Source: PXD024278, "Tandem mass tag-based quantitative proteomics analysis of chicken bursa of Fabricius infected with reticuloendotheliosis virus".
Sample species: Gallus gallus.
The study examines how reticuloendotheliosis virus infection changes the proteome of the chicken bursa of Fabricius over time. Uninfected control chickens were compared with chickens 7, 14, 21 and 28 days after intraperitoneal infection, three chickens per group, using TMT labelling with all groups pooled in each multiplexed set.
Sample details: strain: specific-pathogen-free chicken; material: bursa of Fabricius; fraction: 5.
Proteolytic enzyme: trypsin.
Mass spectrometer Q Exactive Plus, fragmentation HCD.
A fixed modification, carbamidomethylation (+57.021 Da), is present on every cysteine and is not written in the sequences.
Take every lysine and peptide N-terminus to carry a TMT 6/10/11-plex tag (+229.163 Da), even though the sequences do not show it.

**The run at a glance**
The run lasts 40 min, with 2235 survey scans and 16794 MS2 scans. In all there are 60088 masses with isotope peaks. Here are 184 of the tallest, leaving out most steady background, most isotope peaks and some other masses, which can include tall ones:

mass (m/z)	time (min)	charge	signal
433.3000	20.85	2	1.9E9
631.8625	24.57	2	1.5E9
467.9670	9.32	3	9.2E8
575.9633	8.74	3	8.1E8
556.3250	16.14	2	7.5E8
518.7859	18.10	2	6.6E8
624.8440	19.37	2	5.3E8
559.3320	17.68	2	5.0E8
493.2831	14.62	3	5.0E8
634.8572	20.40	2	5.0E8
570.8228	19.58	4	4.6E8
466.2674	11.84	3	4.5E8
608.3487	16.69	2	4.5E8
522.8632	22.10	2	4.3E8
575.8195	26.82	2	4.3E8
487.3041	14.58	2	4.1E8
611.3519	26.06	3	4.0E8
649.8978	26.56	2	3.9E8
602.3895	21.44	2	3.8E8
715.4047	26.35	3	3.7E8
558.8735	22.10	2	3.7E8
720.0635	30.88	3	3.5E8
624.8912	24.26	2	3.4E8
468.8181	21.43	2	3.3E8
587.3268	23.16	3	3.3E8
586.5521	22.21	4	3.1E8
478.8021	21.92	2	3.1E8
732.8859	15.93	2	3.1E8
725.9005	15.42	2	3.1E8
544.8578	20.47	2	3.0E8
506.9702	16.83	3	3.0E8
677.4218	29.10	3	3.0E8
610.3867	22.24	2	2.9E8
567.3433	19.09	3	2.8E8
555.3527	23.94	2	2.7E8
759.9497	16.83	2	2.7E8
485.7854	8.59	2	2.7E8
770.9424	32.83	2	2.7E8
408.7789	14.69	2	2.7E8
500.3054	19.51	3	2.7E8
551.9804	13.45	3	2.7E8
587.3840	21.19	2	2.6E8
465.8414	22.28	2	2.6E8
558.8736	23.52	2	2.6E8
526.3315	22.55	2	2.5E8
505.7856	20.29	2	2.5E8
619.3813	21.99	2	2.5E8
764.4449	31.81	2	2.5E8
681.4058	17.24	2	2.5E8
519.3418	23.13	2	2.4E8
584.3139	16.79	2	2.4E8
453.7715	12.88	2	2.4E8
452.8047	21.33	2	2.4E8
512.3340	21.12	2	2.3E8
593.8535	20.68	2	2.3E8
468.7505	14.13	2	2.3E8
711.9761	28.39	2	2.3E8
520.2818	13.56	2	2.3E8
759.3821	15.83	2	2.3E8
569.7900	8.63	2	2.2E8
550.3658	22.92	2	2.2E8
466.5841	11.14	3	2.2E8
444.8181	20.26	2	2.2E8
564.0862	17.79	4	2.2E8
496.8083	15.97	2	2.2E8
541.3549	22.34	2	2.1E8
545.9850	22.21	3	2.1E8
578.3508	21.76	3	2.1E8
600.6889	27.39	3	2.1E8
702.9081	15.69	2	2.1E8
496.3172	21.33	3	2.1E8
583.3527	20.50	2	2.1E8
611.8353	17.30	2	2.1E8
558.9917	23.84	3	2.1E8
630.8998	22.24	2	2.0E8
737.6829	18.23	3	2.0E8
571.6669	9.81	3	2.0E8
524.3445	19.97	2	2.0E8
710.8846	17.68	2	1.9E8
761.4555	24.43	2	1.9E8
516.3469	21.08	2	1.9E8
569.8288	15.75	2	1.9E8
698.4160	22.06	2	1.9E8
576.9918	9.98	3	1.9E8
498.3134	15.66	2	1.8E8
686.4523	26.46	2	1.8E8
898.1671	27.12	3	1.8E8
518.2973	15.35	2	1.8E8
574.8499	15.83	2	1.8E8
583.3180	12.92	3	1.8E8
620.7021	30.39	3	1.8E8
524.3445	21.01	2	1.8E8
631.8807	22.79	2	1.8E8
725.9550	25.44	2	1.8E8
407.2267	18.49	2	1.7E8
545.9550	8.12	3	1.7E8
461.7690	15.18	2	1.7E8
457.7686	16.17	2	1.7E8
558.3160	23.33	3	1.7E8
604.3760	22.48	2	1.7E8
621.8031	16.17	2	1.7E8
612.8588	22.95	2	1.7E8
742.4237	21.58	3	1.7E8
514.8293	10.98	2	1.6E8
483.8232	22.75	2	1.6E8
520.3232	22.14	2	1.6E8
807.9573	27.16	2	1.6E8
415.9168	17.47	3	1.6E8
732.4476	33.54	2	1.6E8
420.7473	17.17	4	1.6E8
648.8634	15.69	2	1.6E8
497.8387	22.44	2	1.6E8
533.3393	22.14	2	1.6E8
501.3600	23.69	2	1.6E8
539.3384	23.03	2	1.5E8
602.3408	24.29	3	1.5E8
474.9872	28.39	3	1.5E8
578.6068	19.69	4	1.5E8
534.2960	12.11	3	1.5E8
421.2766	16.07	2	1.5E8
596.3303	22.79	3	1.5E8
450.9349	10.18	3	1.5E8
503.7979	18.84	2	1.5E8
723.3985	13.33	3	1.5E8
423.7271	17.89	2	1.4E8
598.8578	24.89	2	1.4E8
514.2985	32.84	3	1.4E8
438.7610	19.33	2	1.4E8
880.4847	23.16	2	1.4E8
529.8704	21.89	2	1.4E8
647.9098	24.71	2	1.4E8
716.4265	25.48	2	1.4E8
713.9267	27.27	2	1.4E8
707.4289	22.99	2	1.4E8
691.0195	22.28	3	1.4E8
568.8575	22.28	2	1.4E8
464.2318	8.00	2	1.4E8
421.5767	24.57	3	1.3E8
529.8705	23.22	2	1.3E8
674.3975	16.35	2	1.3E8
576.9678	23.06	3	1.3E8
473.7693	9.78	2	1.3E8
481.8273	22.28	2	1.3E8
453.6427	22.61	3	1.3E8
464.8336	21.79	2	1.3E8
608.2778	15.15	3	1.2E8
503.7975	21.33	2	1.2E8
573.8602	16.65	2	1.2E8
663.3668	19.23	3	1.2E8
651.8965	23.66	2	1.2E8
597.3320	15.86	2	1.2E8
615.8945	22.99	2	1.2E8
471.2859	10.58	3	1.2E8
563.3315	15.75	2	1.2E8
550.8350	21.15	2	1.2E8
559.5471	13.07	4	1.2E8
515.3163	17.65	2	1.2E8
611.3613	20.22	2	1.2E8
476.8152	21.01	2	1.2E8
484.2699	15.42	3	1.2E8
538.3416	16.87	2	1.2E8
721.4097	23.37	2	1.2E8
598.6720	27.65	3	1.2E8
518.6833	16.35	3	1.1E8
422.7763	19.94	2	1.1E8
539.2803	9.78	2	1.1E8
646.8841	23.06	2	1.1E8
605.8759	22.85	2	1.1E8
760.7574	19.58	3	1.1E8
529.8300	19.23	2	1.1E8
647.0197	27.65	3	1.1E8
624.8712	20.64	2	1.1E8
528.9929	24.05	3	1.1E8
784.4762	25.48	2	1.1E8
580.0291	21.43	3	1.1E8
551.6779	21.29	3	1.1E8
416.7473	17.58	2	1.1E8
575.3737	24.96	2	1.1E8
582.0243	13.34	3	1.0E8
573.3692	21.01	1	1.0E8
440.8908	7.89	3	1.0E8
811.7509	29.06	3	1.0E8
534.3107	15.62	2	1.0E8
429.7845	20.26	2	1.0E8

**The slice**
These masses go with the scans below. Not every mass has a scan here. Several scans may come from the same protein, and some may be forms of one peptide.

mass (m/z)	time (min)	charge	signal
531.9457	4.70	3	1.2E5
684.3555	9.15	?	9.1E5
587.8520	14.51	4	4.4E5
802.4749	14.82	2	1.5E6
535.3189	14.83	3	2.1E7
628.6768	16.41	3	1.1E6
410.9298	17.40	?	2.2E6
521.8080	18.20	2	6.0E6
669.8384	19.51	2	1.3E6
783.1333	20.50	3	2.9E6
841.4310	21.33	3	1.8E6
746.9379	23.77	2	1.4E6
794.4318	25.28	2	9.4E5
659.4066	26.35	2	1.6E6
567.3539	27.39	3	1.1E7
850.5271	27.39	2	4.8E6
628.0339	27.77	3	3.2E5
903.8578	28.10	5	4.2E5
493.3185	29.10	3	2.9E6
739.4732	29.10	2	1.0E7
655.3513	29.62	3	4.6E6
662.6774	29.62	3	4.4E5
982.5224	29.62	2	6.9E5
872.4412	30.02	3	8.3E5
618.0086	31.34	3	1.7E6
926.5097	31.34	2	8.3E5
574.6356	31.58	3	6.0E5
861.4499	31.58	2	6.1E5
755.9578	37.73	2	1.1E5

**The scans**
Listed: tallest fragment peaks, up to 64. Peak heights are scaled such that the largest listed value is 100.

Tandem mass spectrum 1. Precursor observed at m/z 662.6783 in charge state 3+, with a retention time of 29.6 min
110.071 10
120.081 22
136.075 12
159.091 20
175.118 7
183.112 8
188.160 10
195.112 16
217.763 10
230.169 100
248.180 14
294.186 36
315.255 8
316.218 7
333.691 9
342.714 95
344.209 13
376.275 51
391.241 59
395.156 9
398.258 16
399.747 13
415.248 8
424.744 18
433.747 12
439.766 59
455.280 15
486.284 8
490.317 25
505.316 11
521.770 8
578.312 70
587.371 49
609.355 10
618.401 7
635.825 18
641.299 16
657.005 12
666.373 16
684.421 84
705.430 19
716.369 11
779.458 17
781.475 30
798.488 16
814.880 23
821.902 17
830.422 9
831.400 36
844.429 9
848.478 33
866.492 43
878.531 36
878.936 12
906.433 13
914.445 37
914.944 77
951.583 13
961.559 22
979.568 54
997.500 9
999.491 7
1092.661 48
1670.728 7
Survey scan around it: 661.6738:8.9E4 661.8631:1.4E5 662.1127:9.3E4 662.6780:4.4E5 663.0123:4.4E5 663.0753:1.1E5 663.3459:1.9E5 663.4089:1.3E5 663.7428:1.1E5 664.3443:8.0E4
Top hit: NAATEDLWESLEK + a sodium ion in place of a proton (+21.982 Da) (site open)
Reliability: probable, 90%
Source protein: Aminopeptidase (NPEPPS, A0A8V0ZZ05)
Ion assignments: 376.275 y(1)+; 505.316 y(2)+; 618.401 y(3)+; 705.430 y(4)+; 521.770 y(6)++; 578.312 y(7)++; 635.825 y(8)++; 821.902 y(12)++; 344.209 b(1)+; 415.248 b(2)+; 486.284 b(3)+; 716.369 b(5)+; 831.400 b(6)+; 316.218 a(1)+; 657.005 prec-NH3+++; 159.091 Imm-W; 230.169 tag ion

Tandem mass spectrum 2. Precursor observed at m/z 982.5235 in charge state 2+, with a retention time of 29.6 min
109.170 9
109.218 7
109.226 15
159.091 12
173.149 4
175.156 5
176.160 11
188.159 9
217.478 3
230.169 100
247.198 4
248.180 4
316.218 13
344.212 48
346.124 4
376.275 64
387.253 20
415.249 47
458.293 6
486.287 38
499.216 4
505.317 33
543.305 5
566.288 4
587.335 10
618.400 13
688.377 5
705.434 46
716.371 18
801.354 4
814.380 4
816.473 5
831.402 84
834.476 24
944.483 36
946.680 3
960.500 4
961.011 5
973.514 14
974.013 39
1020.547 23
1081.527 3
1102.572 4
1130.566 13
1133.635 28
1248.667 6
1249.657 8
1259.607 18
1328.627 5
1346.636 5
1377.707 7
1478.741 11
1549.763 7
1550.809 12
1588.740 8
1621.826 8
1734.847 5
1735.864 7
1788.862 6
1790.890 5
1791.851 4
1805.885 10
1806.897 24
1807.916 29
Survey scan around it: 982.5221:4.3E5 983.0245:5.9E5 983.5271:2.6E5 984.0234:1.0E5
Compared with scan 1, this peptide measures about 21.98 Da lighter. Shared peaks include scan 1's b(2)+, b(3)+, b(5)+, b(6)+, y(1)+, y(2)+, y(3)+ and y(4)+.
Top hit: NAATEDLWESLEK
Reliability: confident, 99%
Source protein: Aminopeptidase (NPEPPS, A0A8V0ZZ05)
Ion assignments: 376.275 y(1)+; 505.317 y(2)+; 618.400 y(3)+; 705.434 y(4)+; 834.476 y(5)+; 1020.547 y(6)+; 1133.635 y(7)+; 1248.667 y(8)+; 1377.707 y(9)+; 1478.741 y(10)+; 344.212 b(1)+; 415.249 b(2)+; 486.287 b(3)+; 587.335 b(4)+; 716.371 b(5)+; 831.402 b(6)+; 944.483 b(7)+; 1130.566 b(8)+; 1259.607 b(9)+; 1346.636 b(10)+; 814.380 b(6)-NH3+; 1328.627 b(10)-H2O+; 316.218 a(1)+; 387.253 a(2)+; 458.293 a(3)+; 688.377 a(5)+; 1102.572 a(8)+; 973.514 prec-H2O++; 974.013 prec-NH3++; 346.124 internal TED; 159.091 Imm-W; 230.169 tag ion

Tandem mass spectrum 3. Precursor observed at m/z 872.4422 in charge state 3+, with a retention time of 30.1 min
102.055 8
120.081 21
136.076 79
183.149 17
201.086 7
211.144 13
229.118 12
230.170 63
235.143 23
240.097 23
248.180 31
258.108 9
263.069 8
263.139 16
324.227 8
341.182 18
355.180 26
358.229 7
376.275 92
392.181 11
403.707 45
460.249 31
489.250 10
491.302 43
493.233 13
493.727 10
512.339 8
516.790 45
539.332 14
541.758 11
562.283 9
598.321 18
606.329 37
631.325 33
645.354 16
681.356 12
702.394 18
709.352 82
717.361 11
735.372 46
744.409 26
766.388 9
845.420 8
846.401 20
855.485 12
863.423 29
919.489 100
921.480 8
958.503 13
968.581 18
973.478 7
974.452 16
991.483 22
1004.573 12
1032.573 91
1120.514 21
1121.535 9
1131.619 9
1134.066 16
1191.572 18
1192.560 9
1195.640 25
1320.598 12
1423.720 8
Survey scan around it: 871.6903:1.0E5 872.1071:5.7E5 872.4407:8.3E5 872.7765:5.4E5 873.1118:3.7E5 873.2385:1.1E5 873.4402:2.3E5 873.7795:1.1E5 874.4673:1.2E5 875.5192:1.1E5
Top hit: QM[Oxidation]GFPLIYVEAEQQEDDK selected as M+1
Reliability: confident, 99%
Source protein: Aminopeptidase (NPEPPS, A0A8V0ZZ05)
Ion assignments: 376.275 y(1)+; 491.302 y(2)+; 606.329 y(3)+; 735.372 y(4)+; 863.423 y(5)+; 991.483 y(6)+; 1120.514 y(7)+; 1191.572 y(8)+; 1320.598 y(9)+; 358.229 b(1)+; 562.283 b(3)+; 709.352 b(4)+; 919.489 b(6)+; 1032.573 b(7)+; 1195.640 b(8)+; 717.361 y(4)-H2O+; 845.420 y(5)-H2O+; 846.401 y(5)-NH3+; 973.478 y(6)-H2O+; 974.452 y(6)-NH3+; 645.354 b(4)-CH4SO+; 968.581 b(7)-CH4SO+; 681.356 a(4)+; 1004.573 a(7)+; 183.149 internal PL-CO; 201.086 internal EA; 211.144 internal PL; 229.118 internal VE; 235.143 internal YV-CO; 240.097 internal EQ-H2O; 258.108 internal EQ; 263.139 internal YV; 324.227 internal PLI; 392.181 internal YVE; 102.055 Imm-E; 120.081 Imm-F; 136.076 Imm-Y; 230.170 tag ion

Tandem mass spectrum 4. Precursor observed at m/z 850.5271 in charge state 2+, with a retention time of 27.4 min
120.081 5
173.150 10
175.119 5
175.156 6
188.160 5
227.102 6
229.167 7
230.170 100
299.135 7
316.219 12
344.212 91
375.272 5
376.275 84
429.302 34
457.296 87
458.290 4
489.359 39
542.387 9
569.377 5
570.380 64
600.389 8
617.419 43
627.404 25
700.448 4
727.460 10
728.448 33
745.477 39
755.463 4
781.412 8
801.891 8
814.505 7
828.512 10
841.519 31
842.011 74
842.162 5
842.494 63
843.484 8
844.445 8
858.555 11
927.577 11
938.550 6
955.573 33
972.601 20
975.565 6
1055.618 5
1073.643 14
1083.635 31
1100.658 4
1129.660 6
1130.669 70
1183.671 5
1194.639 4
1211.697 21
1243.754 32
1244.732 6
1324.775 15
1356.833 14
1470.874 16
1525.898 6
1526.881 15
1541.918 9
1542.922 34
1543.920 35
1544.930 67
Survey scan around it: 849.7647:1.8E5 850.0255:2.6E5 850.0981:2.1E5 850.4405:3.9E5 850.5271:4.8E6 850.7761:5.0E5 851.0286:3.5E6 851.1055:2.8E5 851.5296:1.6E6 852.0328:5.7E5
Top hit: NLLGTNIQQLK
Reliability: confident, 99%
Source protein: Mesothelin like (MSLNL, A0A8V0Z6F8)
Ion assignments: 376.275 y(1)+; 489.359 y(2)+; 617.419 y(3)+; 745.477 y(4)+; 858.555 y(5)+; 972.601 y(6)+; 1073.643 y(7)+; 1130.669 y(8)+; 1243.754 y(9)+; 1356.833 y(10)+; 344.212 b(1)+; 457.296 b(2)+; 570.380 b(3)+; 627.404 b(4)+; 728.448 b(5)+; 842.494 b(6)+; 955.573 b(7)+; 1083.635 b(8)+; 1211.697 b(9)+; 1324.775 b(10)+; 600.389 y(3)-NH3+; 727.460 y(4)-H2O+; 938.550 b(7)-NH3+; 316.219 a(1)+; 429.302 a(2)+; 542.387 a(3)+; 927.577 a(7)+; 841.519 prec-H2O++; 842.011 prec-NH3++; 230.170 tag ion

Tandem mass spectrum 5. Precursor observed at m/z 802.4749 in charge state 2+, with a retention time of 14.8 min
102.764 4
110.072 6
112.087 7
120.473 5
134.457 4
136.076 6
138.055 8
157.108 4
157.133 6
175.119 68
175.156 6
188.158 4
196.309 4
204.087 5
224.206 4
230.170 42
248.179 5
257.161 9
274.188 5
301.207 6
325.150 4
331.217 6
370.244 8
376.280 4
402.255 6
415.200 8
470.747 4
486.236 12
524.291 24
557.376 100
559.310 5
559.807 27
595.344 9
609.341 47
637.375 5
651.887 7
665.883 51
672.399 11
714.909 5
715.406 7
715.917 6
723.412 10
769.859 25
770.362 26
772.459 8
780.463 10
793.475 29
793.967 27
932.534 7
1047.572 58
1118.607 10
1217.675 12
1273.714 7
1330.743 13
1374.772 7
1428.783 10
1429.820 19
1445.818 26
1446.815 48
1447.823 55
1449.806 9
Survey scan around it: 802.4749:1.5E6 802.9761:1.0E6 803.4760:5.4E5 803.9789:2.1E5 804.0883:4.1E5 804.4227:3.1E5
Top hit: TKDEDAVIVR
Reliability: confident, 99%
Source protein: HBS1 like translational GTPase (HBS1L, A0A8V0XPX1)
Ion assignments: 175.119 y(1)+; 274.188 y(2)+; 557.376 y(5)+; 672.399 y(6)+; 1273.714 y(9)+; 637.375 y(9)++; 331.217 b(1)+; 932.534 b(4)+; 1047.572 b(5)+; 524.291 b(5)++; 1118.607 b(6)+; 559.807 b(6)++; 1217.675 b(7)+; 609.341 b(7)++; 1330.743 b(8)+; 665.883 b(8)++; 1429.820 b(9)+; 715.406 b(9)++; 157.108 y(1)-H2O+; 257.161 y(2)-NH3+; 370.244 y(3)-NH3+; 793.475 prec-H2O++; 793.967 prec-NH3++; 112.087 Imm-R-NH3; 230.170 tag ion

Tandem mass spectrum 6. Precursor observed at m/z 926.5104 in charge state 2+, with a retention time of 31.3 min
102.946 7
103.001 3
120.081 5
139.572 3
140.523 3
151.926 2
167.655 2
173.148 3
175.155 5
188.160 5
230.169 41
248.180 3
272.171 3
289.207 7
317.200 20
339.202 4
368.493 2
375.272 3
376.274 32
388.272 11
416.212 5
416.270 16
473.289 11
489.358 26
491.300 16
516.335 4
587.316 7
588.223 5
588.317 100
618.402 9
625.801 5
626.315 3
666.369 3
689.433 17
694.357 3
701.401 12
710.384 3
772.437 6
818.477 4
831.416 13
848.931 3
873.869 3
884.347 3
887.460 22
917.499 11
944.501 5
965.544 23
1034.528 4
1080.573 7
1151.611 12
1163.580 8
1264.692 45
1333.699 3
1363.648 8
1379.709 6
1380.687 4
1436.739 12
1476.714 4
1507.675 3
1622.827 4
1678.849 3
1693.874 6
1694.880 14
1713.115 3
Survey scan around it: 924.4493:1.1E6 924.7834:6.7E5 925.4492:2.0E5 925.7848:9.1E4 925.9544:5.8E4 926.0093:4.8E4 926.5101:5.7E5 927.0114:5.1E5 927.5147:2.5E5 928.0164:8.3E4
Top hit: SVGN[Deamidated]LADFEAELK
Reliability: confident, 99%
Source protein: Thioredoxin (TXN, P08629)
Ion assignments: 376.274 y(1)+; 489.358 y(2)+; 618.402 y(3)+; 689.433 y(4)+; 818.477 y(5)+; 965.544 y(6)+; 1080.573 y(7)+; 1151.611 y(8)+; 1264.692 y(9)+; 1379.709 y(10)+; 1436.739 y(11)+; 317.200 b(1)+; 416.270 b(2)+; 473.289 b(3)+; 588.317 b(4)+; 701.401 b(5)+; 772.437 b(6)+; 887.460 b(7)+; 1034.528 b(8)+; 1163.580 b(9)+; 1363.648 b(11)+; 289.207 a(1)+; 388.272 a(2)+; 917.499 prec-H2O++; 120.081 Imm-F; 230.169 tag ion

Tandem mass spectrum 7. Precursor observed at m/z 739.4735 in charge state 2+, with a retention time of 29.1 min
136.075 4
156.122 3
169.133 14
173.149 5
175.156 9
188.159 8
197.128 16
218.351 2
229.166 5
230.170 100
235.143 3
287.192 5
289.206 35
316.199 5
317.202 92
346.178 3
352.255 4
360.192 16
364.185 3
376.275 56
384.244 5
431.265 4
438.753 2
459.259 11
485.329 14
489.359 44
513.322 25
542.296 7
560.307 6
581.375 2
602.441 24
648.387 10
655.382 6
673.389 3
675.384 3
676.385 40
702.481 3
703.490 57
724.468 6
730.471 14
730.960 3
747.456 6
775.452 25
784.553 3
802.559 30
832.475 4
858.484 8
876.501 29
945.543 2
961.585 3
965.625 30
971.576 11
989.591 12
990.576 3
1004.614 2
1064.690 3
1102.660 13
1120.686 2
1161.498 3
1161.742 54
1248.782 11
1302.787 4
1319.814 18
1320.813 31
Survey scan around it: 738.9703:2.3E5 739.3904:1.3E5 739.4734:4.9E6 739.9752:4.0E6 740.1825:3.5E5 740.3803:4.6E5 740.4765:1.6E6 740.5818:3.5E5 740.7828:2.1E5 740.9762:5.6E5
Top hit: SPVYVTILK
Reliability: confident, 99%
Source protein: Aminopeptidase (NPEPPS, A0A8V0ZZ05)
Ion assignments: 376.275 y(1)+; 489.359 y(2)+; 602.441 y(3)+; 703.490 y(4)+; 802.559 y(5)+; 965.625 y(6)+; 1064.690 y(7)+; 1161.742 y(8)+; 581.375 y(8)++; 317.202 b(1)+; 513.322 b(3)+; 676.385 b(4)+; 775.452 b(5)+; 876.501 b(6)+; 989.591 b(7)+; 1102.660 b(8)+; 784.553 y(5)-H2O+; 858.484 b(6)-H2O+; 971.576 b(7)-H2O+; 289.206 a(1)+; 485.329 a(3)+; 648.387 a(4)+; 747.456 a(5)+; 961.585 a(7)+; 730.471 prec-H2O++; 730.960 prec-NH3++; 169.133 internal PV-CO; 197.128 internal PV; 346.178 internal YVT-H2O; 360.192 internal PVY; 364.185 internal YVT; 459.259 internal PVYV; 560.307 internal PVYVT; 673.389 internal PVYVTI; 136.075 Imm-Y; 230.170 tag ion

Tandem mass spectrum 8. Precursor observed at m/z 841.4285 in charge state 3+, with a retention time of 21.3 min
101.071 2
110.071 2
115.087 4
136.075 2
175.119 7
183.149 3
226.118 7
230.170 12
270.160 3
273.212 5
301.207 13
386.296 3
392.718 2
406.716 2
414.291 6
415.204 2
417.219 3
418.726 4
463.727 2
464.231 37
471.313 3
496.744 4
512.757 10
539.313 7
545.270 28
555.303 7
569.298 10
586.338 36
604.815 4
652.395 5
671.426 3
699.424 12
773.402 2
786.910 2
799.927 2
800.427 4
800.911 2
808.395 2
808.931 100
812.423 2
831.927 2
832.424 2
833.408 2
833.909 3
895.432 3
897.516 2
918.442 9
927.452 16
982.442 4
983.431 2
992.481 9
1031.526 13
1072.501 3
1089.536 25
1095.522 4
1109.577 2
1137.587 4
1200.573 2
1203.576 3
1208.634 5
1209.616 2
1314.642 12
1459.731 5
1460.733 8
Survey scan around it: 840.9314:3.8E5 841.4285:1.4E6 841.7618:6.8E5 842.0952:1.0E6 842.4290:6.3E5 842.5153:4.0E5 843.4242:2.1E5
Top hit: ATHLCDPLAPQPPSSTTLACR
Reliability: confident, 99%
Source protein: 2-(3-amino-3-carboxypropyl)histidine synthase subunit 2 (DPH2, Q5ZKI2)
Ion assignments: 175.119 y(1)+; 808.395 y(7)+; 895.432 y(8)+; 992.481 y(9)+; 496.744 y(9)++; 1089.536 y(10)+; 545.270 y(10)++; 1314.642 y(12)+; 301.207 b(1)+; 539.313 b(3)+; 270.160 b(3)++; 652.395 b(4)+; 812.423 b(5)+; 406.716 b(5)++; 927.452 b(6)+; 464.231 b(6)++; 512.757 b(7)++; 1137.587 b(8)+; 569.298 b(8)++; 1208.634 b(9)+; 604.815 b(9)++; 1072.501 y(10)-NH3+; 1200.573 y(11)-NH3+; 273.212 a(1)+; 226.118 internal PQ; 101.071 Imm-Q; 110.071 Imm-H; 230.170 tag ion

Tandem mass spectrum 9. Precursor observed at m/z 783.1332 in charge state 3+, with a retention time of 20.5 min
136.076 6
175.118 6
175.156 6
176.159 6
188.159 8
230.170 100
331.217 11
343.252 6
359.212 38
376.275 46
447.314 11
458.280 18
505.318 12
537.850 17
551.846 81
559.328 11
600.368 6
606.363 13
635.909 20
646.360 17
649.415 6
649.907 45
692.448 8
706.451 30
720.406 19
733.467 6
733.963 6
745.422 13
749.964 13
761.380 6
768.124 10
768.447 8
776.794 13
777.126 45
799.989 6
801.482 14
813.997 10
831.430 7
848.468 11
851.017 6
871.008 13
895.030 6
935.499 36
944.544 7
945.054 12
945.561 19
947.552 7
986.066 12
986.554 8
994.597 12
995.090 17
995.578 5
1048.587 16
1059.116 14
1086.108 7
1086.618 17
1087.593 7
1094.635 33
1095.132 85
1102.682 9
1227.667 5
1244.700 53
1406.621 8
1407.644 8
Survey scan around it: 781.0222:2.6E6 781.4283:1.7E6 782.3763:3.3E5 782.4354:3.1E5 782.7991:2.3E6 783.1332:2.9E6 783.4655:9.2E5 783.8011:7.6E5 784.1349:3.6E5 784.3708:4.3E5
Top hit: EVTSVKPVLSQNTEK selected as M+1
Reliability: confident, 99%
Source protein: Interleukin-1 receptor-associated kinase 4 (IRAK4, A0A8V0XDR5)
Ion assignments: 376.275 y(1)+; 505.318 y(2)+; 606.363 y(3)+; 720.406 y(4)+; 848.468 y(5)+; 935.499 y(6)+; 1048.587 y(7)+; 1244.700 y(9)+; 801.482 y(10)++; 851.017 y(11)++; 945.054 y(13)++; 994.597 y(14)++; 359.212 b(1)+; 458.280 b(2)+; 559.328 b(3)+; 646.360 b(4)+; 745.422 b(5)+; 1102.682 b(6)+; 551.846 b(6)++; 600.368 b(7)++; 649.907 b(8)++; 706.451 b(9)++; 749.964 b(10)++; 813.997 b(11)++; 871.008 b(12)++; 986.066 b(14)++; 831.430 y(5)-NH3+; 1227.667 y(9)-NH3+; 331.217 a(1)+; 776.794 prec-H2O+++; 777.126 prec-NH3+++; 230.170 tag ion; 945.561 y(13)++ isotope

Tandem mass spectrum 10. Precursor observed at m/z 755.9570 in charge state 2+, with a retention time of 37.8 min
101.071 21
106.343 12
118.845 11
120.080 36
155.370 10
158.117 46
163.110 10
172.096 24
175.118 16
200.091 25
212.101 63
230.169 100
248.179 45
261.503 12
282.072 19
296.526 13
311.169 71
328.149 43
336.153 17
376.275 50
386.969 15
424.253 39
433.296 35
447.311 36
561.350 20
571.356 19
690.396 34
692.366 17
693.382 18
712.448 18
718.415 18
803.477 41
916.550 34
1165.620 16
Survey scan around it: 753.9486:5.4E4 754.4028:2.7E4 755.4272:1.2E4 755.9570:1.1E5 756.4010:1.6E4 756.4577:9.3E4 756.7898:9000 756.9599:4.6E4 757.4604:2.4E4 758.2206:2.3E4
Top hit: no peptide assigned

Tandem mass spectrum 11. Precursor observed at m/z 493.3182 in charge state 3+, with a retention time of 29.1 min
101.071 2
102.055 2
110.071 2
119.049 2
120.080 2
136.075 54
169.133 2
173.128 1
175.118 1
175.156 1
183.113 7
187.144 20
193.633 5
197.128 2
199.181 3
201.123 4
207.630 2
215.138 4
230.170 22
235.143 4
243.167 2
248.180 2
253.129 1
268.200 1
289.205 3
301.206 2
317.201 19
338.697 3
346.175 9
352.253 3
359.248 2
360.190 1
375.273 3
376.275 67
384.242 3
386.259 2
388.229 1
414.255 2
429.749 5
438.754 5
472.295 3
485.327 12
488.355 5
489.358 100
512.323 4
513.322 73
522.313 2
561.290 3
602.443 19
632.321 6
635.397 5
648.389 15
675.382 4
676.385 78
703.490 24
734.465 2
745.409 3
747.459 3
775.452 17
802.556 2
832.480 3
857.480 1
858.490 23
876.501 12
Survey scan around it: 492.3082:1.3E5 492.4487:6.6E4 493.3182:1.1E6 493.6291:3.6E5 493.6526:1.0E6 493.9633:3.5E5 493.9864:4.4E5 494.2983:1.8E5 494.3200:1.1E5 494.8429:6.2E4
The same neutral mass as scan 7, in a different charge state and at about the same time. Shared peaks include that scan's b(4)+, b(5)+, b(6)+, y(1)+, y(2)+, y(3)+, y(4)+ and y(5)+.
Top hit: SPVYVTILK
Reliability: confident, 99%
Source protein: Aminopeptidase (NPEPPS, A0A8V0ZZ05)
Ion assignments: 376.275 y(1)+; 489.358 y(2)+; 602.443 y(3)+; 703.490 y(4)+; 802.556 y(5)+; 317.201 b(1)+; 414.255 b(2)+; 513.322 b(3)+; 676.385 b(4)+; 775.452 b(5)+; 876.501 b(6)+; 359.248 y(1)-NH3+; 858.490 b(6)-H2O+; 289.205 a(1)+; 386.259 a(2)+; 485.327 a(3)+; 648.389 a(4)+; 747.459 a(5)+; 169.133 internal PV-CO; 173.128 internal VT-CO; 183.113 internal VT-H2O; 187.144 internal TI-CO; 197.128 internal PV; 201.123 internal VT; 215.138 internal TI; 360.190 internal PVY; 136.075 Imm-Y; 230.170 tag ion

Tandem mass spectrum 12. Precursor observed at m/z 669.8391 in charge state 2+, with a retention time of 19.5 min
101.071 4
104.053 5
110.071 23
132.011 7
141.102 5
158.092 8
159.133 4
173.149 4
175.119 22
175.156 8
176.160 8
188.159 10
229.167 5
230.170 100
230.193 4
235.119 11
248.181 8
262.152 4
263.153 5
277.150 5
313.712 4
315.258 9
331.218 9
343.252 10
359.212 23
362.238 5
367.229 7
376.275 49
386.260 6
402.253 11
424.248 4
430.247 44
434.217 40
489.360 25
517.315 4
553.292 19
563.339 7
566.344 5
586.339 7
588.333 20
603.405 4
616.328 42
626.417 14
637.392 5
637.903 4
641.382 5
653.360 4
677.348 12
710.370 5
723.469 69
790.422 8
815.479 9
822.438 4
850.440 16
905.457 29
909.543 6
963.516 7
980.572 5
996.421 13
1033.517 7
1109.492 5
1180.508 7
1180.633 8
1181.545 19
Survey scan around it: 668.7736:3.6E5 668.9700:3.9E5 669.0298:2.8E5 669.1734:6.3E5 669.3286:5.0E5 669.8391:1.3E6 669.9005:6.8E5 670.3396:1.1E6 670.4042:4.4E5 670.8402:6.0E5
Top hit: LSSCLDQMR
Reliability: confident, 99%
Source protein: HBS1 like translational GTPase (HBS1L, A0A8V0XPX1)
Ion assignments: 175.119 y(1)+; 434.217 y(3)+; 996.421 y(8)+; 343.252 b(1)+; 517.315 b(3)+; 677.348 b(4)+; 905.457 b(6)+; 1033.517 b(7)+; 158.092 y(1)-NH3+; 315.258 a(1)+; 101.071 Imm-Q; 104.053 Imm-M; 230.170 tag ion
Probable second peptide in the scan: EAWPHIK/2 at m/z 669.90, with 376.275 y(1)+; 430.247 b(2)+; 489.360 y(2)+; 616.328 b(3)+; 626.417 y(3)+; 723.469 y(4)+; 850.440 b(5)+; 909.543 y(5)+; 963.516 b(6)+

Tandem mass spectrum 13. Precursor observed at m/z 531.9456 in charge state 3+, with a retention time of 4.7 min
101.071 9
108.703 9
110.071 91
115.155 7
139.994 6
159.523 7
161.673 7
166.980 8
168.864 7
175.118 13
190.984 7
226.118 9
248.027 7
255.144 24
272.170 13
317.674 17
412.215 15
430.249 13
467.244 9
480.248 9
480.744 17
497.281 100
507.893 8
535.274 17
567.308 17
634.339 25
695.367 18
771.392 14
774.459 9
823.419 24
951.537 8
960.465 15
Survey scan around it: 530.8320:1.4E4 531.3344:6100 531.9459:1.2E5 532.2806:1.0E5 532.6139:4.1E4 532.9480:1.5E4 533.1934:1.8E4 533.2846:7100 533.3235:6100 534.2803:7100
Top hit: AEHQQHHPQPR
Reliability: confident, 99%
Source protein: Phosphodiesterase (PDE3B, A0A8V0ZTR9)
Ion assignments: 175.118 y(1)+; 272.170 y(2)+; 497.281 y(4)+; 634.339 y(5)+; 317.674 y(5)++; 771.392 y(6)+; 430.249 b(2)+; 567.308 b(3)+; 695.367 b(4)+; 823.419 b(5)+; 412.215 b(5)++; 480.744 b(6)++; 255.144 y(2)-NH3+; 480.248 y(4)-NH3+; 226.118 internal PQ; 101.071 Imm-Q; 110.071 Imm-H

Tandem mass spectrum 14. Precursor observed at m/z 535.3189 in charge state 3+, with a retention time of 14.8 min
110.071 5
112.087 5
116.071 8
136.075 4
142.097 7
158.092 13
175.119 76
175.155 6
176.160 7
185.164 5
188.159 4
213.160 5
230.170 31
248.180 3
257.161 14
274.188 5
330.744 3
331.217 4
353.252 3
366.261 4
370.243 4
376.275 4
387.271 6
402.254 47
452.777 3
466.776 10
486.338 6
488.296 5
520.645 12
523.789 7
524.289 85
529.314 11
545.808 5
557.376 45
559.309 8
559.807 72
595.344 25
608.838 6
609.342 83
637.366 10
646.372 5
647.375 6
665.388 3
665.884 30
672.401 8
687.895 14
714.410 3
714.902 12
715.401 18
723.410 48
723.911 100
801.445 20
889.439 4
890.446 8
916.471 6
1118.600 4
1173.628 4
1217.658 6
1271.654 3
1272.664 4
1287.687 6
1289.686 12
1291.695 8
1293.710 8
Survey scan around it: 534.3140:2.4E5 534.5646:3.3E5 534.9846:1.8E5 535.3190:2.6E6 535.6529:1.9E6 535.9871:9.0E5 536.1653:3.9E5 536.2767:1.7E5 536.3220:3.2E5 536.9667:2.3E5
Same neutral mass as scan 5, at another charge and at about the same time. Shared peaks include that scan's b(6)++, b(7)++, b(8)++, y(1)+, y(2)+, y(5)+, y(6)+ and y(9)++.
Top hit: TKDEDAVIVR
Reliability: confident, 99%
Source protein: HBS1 like translational GTPase (HBS1L, A0A8V0XPX1)
Ion assignments: 175.119 y(1)+; 274.188 y(2)+; 387.271 y(3)+; 486.338 y(4)+; 557.376 y(5)+; 672.401 y(6)+; 801.445 y(7)+; 916.471 y(8)+; 637.366 y(9)++; 331.217 b(1)+; 402.254 b(3)++; 466.776 b(4)++; 524.289 b(5)++; 1118.600 b(6)+; 559.807 b(6)++; 609.342 b(7)++; 665.884 b(8)++; 158.092 y(1)-NH3+; 257.161 y(2)-NH3+; 370.243 y(3)-NH3+; 529.314 prec-H2O+++; 185.164 internal VI-CO; 213.160 internal VI; 112.087 Imm-R-NH3; 230.170 tag ion

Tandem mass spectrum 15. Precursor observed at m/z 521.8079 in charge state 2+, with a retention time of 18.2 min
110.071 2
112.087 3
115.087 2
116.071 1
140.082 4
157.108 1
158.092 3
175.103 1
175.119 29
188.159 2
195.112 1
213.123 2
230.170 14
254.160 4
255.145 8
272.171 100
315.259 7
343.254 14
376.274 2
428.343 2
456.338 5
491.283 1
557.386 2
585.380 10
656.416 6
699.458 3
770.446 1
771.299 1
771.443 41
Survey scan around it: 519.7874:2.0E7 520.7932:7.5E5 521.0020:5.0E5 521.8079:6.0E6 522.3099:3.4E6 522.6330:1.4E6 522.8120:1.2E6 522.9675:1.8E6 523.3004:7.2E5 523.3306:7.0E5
Top hit: ILEADPR
Reliability: probable, 95%
Source protein: Hyaluronan synthase 3 (HAS3, O57425)
Ion assignments: 175.119 y(1)+; 272.171 y(2)+; 343.254 b(1)+; 456.338 b(2)+; 585.380 b(3)+; 656.416 b(4)+; 771.443 b(5)+; 157.108 y(1)-H2O+; 158.092 y(1)-NH3+; 254.160 y(2)-H2O+; 255.145 y(2)-NH3+; 315.259 a(1)+; 428.343 a(2)+; 557.386 a(3)+; 112.087 Imm-R-NH3; 230.170 tag ion

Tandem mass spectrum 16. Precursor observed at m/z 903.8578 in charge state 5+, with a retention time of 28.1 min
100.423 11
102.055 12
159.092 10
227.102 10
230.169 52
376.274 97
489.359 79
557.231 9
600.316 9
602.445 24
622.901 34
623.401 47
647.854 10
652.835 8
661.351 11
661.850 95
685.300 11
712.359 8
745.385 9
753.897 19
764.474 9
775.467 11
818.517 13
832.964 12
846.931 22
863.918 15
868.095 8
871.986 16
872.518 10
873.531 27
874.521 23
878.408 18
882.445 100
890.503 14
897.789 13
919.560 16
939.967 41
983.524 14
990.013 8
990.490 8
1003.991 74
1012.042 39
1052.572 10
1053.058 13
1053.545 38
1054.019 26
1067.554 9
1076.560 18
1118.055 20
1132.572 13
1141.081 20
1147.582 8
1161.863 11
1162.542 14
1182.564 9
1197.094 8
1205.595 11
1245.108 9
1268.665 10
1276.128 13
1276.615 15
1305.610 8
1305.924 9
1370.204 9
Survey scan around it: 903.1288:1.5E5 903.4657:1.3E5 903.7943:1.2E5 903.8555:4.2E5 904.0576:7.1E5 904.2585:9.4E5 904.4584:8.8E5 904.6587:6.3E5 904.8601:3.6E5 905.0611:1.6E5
Top hit: PTGDYDSKPSWADQVEEEGGEDDKCITSELLK
Reliability: confident, 99%
Source protein: Eukaryotic translation initiation factor 3 subunit G (EIF3G, A0A3Q2UCF3)
Ion assignments: 376.274 y(1)+; 489.359 y(2)+; 602.445 y(3)+; 818.517 y(5)+; 919.560 y(6)+; 775.467 y(9)++; 890.503 y(11)++; 983.524 y(13)++; 1012.042 y(14)++; 1076.560 y(15)++; 1141.081 y(16)++; 1205.595 y(17)++; 600.316 b(4)+; 878.408 b(6)+; 661.850 b(8)++; 753.897 b(10)++; 846.931 b(11)++; 882.445 b(12)++; 939.967 b(13)++; 1003.991 b(14)++; 1053.545 b(15)++; 1118.055 b(16)++; 1182.564 b(17)++; 1161.863 b(25)+++; 1067.554 y(15)-H2O++; 1132.572 y(16)-NH3++; 1197.094 y(17)-NH3++; 652.835 b(8)-H2O++; 557.231 internal PSWAD; 102.055 Imm-E; 159.092 Imm-W; 230.169 tag ion

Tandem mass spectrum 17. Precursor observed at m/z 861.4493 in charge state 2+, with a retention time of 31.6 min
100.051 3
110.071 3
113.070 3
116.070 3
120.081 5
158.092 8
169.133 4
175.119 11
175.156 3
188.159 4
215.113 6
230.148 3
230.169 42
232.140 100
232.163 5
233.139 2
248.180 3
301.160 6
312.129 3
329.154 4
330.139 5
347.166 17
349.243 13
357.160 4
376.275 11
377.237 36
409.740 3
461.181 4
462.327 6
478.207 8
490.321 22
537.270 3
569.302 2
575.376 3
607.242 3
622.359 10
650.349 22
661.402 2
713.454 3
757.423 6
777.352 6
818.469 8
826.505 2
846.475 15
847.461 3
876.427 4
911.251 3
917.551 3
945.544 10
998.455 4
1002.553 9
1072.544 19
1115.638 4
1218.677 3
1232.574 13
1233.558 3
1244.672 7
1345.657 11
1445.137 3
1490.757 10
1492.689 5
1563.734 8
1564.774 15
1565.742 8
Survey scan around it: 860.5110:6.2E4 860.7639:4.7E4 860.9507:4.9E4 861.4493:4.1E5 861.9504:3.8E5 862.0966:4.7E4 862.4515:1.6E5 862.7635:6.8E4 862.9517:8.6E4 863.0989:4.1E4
Top hit: FICPVVGLEMN[Deamidated]GR
Reliability: confident, 99%
Source protein: Replication termination factor 2 (RTF2, Q5ZJN1)
Ion assignments: 175.119 y(1)+; 232.140 y(2)+; 347.166 y(3)+; 478.207 y(4)+; 607.242 y(5)+; 777.352 y(7)+; 876.427 y(8)+; 1072.544 y(10)+; 1232.574 y(11)+; 1345.657 y(12)+; 377.237 b(1)+; 490.321 b(2)+; 650.349 b(3)+; 846.475 b(5)+; 945.544 b(6)+; 1002.553 b(7)+; 1115.638 b(8)+; 1244.672 b(9)+; 1490.757 b(11)+; 158.092 y(1)-NH3+; 215.113 y(2)-NH3+; 329.154 y(3)-H2O+; 330.139 y(3)-NH3+; 461.181 y(4)-NH3+; 349.243 a(1)+; 462.327 a(2)+; 622.359 a(3)+; 917.551 a(6)+; 357.160 internal CPV; 120.081 Imm-F; 230.169 tag ion

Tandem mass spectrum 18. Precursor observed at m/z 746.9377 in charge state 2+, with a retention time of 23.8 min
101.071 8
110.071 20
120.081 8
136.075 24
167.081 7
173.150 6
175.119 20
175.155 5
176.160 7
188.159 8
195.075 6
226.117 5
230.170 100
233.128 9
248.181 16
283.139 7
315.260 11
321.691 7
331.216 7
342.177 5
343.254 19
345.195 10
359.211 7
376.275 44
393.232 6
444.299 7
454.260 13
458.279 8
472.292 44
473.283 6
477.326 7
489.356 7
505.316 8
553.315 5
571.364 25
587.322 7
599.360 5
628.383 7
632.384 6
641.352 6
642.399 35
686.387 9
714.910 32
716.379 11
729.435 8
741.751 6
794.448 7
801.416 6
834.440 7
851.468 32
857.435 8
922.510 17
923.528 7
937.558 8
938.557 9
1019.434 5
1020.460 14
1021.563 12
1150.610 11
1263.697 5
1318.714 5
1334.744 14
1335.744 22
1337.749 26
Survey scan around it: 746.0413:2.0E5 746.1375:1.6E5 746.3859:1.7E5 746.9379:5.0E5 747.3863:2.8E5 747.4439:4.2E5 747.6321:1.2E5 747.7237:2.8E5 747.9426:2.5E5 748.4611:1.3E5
Top hit: LEVAPPSPGQLR
Reliability: confident, 99%
Source protein: Transmembrane protein 65 (TMEM65, A0A8V0Y889)
Ion assignments: 175.119 y(1)+; 473.283 y(4)+; 851.468 y(8)+; 922.510 y(9)+; 1021.563 y(10)+; 1150.610 y(11)+; 343.254 b(1)+; 472.292 b(2)+; 571.364 b(3)+; 642.399 b(4)+; 923.528 b(7)+; 553.315 y(5)-NH3+; 834.440 y(8)-NH3+; 315.260 a(1)+; 444.299 a(2)+; 283.139 internal PGQ; 101.071 Imm-Q; 230.170 tag ion

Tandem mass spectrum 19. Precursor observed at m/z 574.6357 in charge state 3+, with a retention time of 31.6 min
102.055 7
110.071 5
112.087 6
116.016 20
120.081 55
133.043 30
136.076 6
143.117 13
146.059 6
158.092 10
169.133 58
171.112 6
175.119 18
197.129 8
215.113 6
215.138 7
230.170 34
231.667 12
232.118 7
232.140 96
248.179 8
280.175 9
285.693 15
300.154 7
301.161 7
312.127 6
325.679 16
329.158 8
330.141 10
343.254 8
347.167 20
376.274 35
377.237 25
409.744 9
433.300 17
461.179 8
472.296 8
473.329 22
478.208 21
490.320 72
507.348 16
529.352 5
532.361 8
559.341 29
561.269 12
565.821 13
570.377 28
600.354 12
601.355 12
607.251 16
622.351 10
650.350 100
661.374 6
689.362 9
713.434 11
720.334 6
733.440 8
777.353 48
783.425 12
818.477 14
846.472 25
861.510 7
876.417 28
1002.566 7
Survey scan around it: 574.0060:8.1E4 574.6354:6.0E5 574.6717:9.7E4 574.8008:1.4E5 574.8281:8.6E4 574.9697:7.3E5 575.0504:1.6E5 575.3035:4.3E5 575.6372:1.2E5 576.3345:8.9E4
The same neutral mass as scan 17, at another charge and at about the same time. Recurring here: that scan's b(7)+, y(1)+, y(2)+, y(3)+, y(4)+, y(5)+, y(7)+ and y(8)+.
Top hit: FICPVVGLEMN[Deamidated]GR
Reliability: confident, 99%
Source protein: Replication termination factor 2 (RTF2, Q5ZJN1)
Ion assignments: 175.119 y(1)+; 232.140 y(2)+; 347.167 y(3)+; 478.208 y(4)+; 607.251 y(5)+; 720.334 y(6)+; 777.353 y(7)+; 876.417 y(8)+; 377.237 b(1)+; 490.320 b(2)+; 650.350 b(3)+; 846.472 b(5)+; 1002.566 b(7)+; 158.092 y(1)-NH3+; 215.113 y(2)-NH3+; 329.158 y(3)-H2O+; 330.141 y(3)-NH3+; 461.179 y(4)-NH3+; 622.351 a(3)+; 818.477 a(5)+; 143.117 internal GL-CO; 169.133 internal PV-CO; 171.112 internal GL; 197.129 internal PV; 300.154 internal GLE; 102.055 Imm-E; 112.087 Imm-R-NH3; 120.081 Imm-F; 133.043 Imm-C(cam); 230.170 tag ion

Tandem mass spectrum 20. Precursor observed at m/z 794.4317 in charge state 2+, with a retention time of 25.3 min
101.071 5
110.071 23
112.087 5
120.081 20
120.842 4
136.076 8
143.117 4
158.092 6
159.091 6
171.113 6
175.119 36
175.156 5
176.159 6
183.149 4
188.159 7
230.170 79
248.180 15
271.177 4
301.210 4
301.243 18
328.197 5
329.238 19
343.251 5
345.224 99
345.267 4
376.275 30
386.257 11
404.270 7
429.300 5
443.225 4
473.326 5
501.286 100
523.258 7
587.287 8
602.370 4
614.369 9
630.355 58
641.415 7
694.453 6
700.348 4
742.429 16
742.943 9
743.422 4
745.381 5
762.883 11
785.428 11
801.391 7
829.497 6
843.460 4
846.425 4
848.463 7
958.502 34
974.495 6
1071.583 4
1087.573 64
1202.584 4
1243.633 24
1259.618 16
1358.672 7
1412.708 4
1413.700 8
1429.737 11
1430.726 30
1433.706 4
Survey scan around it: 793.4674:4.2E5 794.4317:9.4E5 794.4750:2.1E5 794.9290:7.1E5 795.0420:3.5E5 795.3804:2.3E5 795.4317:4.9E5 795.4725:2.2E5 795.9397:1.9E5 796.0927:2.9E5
Top hit: unassigned

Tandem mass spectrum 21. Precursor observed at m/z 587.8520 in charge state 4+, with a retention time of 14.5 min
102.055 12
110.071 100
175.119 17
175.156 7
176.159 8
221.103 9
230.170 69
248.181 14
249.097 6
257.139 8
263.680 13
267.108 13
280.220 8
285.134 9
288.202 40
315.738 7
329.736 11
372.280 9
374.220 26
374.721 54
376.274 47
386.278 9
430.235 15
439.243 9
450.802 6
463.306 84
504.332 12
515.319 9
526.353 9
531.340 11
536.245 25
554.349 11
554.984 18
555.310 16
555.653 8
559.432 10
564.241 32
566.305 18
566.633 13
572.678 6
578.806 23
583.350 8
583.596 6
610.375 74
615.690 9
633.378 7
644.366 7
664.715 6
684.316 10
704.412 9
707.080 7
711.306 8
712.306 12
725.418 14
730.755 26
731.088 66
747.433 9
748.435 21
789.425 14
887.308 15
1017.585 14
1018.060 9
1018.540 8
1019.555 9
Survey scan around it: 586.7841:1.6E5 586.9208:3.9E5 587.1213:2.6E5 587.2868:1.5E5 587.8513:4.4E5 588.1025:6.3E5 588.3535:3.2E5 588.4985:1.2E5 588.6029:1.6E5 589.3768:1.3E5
Top hit: KAIEEEEKAEGAK
Reliability: confident, 99%
Source protein: Phosphodiesterase (PDE3B, A0A8V0ZTR9)
Ion assignments: 376.274 y(1)+; 504.332 y(3)+; 633.378 y(4)+; 704.412 y(5)+; 531.340 y(6)++; 789.425 y(10)++; 329.736 b(2)++; 386.278 b(3)++; 450.802 b(4)++; 515.319 b(5)++; 644.366 b(7)++; 572.678 b(9)+++; 615.690 b(10)+++; 559.432 a(1)+; 583.350 prec-H2O++++; 583.596 prec-NH3++++; 102.055 Imm-E; 230.170 tag ion

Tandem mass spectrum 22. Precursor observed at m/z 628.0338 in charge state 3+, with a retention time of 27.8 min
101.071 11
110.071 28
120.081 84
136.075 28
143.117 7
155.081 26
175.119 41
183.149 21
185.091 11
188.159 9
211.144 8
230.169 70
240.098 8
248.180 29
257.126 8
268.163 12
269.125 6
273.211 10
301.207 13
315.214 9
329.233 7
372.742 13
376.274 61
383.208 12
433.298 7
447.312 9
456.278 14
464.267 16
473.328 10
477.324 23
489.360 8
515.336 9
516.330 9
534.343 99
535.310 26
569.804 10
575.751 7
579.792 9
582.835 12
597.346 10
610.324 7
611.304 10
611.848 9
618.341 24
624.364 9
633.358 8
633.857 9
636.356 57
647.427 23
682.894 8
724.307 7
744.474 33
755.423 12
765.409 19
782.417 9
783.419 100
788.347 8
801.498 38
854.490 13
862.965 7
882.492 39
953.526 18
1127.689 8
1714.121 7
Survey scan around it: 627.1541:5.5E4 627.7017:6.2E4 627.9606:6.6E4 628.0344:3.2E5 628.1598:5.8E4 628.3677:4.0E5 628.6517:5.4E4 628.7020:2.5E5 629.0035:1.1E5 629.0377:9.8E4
Top hit: AYATFVAQGPLGTK
Reliability: confident, 99%
Source protein: Acyl-coenzyme A thioesterase 11 (ACOT11, A0A8V1A396)
Ion assignments: 376.274 y(1)+; 477.324 y(2)+; 534.343 y(3)+; 647.427 y(4)+; 744.474 y(5)+; 372.742 y(5)++; 801.498 y(6)+; 301.207 b(1)+; 464.267 b(2)+; 535.310 b(3)+; 636.356 b(4)+; 783.419 b(5)+; 882.492 b(6)+; 953.526 b(7)+; 516.330 y(3)-H2O+; 315.214 y(4)-H2O++; 456.278 y(7)-H2O++; 618.341 b(4)-H2O+; 765.409 b(5)-H2O+; 273.211 a(1)+; 755.423 a(5)+; 854.490 a(6)+; 155.081 internal GP; 183.149 internal PL-CO; 211.144 internal PL; 257.126 internal AQG; 268.163 internal GPL; 101.071 Imm-Q; 120.081 Imm-F; 136.075 Imm-Y; 230.169 tag ion

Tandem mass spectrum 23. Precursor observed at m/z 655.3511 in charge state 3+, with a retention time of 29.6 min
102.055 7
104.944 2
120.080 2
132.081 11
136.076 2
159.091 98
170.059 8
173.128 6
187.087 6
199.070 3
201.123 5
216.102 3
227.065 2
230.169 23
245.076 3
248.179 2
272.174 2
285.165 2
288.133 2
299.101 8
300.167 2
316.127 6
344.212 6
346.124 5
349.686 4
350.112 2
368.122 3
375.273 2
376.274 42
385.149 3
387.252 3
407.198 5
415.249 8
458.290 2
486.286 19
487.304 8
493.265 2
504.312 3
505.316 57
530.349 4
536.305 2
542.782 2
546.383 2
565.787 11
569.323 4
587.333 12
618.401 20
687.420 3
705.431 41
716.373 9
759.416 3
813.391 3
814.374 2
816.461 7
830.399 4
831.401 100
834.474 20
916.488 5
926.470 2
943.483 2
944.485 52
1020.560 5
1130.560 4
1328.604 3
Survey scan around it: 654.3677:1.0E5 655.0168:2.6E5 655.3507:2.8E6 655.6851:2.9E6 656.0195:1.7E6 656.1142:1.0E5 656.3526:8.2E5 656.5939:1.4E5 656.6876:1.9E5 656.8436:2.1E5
The same neutral mass as scan 2, at another charge and at about the same time. Recurring here: scan 2's b(7)+, b(8)+, y(1)+, y(2)+, y(3)+, y(4)+, y(5)+ and y(6)+.
Top hit: NAATEDLWESLEK
Reliability: confident, 99%
Source protein: Aminopeptidase (NPEPPS, A0A8V0ZZ05)
Ion assignments: 376.274 y(1)+; 505.316 y(2)+; 618.401 y(3)+; 705.431 y(4)+; 834.474 y(5)+; 1020.560 y(6)+; 344.212 b(1)+; 415.249 b(2)+; 486.286 b(3)+; 587.333 b(4)+; 716.373 b(5)+; 831.401 b(6)+; 944.485 b(7)+; 1130.560 b(8)+; 487.304 y(2)-H2O+; 687.420 y(4)-H2O+; 816.461 y(5)-H2O+; 569.323 b(4)-H2O+; 813.391 b(6)-H2O+; 814.374 b(6)-NH3+; 926.470 b(7)-H2O+; 387.252 a(2)+; 458.290 a(3)+; 916.488 a(7)+; 173.128 internal SL-CO; 201.123 internal SL; 227.065 internal ED-H2O; 245.076 internal ED; 272.174 internal LW-CO; 288.133 internal WE-CO; 300.167 internal LW; 316.127 internal WE; 346.124 internal TED; 102.055 Imm-E; 159.091 Imm-W; 230.169 tag ion

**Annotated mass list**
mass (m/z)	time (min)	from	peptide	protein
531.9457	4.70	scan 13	AEHQQHHPQPR	PDE3B
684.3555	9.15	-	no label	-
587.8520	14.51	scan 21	KAIEEEEKAEGAK	PDE3B
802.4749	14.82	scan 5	TKDEDAVIVR	HBS1L
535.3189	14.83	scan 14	TKDEDAVIVR	HBS1L
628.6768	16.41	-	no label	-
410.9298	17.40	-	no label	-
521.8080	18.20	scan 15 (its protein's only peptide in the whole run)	ILEADPR	HAS3 (rests on one peptide)
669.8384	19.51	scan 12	LSSCLDQMR	HBS1L
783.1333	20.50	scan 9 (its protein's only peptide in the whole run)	EVTSVKPVLSQNTEK selected as M+1	IRAK4 (rests on one peptide)
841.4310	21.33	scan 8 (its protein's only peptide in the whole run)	ATHLCDPLAPQPPSSTTLACR	DPH2 (rests on one peptide)
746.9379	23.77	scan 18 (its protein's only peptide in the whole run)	LEVAPPSPGQLR	TMEM65 (rests on one peptide)
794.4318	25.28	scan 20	no label	-
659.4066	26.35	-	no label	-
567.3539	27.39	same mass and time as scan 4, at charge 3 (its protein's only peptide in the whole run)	NLLGTNIQQLK	MSLNL (rests on one peptide)
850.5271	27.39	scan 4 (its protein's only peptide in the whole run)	NLLGTNIQQLK	MSLNL (rests on one peptide)
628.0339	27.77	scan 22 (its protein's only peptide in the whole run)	AYATFVAQGPLGTK	ACOT11 (rests on one peptide)
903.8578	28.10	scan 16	PTGDYDSKPSWADQVEEEGGEDDKCITSELLK	EIF3G
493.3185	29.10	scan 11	SPVYVTILK	NPEPPS
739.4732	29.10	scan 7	SPVYVTILK	NPEPPS
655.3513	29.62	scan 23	NAATEDLWESLEK	NPEPPS
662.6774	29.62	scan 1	NAATEDLWESLEK and a sodium ion in place of a proton (+21.982 Da), position not fixed by the fragments	NPEPPS
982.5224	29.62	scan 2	NAATEDLWESLEK	NPEPPS
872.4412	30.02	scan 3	QM[Oxidation]GFPLIYVEAEQQEDDK selected as M+1	NPEPPS
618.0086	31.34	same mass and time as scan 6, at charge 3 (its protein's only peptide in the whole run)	SVGN[Deamidated]LADFEAELK	TXN (rests on one peptide)
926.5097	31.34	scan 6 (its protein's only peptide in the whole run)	SVGN[Deamidated]LADFEAELK	TXN (rests on one peptide)
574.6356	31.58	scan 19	FICPVVGLEMN[Deamidated]GR	RTF2
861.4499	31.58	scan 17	FICPVVGLEMN[Deamidated]GR	RTF2
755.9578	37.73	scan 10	no label	-

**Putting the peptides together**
- Scans 1, 2, 3, 7, 11 and 23: 3 peptides of Aminopeptidase (NPEPPS, A0A8V0ZZ05). These scans cover residues 428-440, 456-473 and 701-709 of its 951 residues.
- Scans 5, 12 and 14: 2 peptides of HBS1 like translational GTPase (HBS1L, A0A8V0XPX1). These scans cover residues 75-83 and 124-133 of its 626 residues.
- Scans 13 and 21: 2 peptides of Phosphodiesterase (PDE3B, A0A8V0ZTR9). These scans cover residues 276-286 and 1062-1074 of its 1108 residues.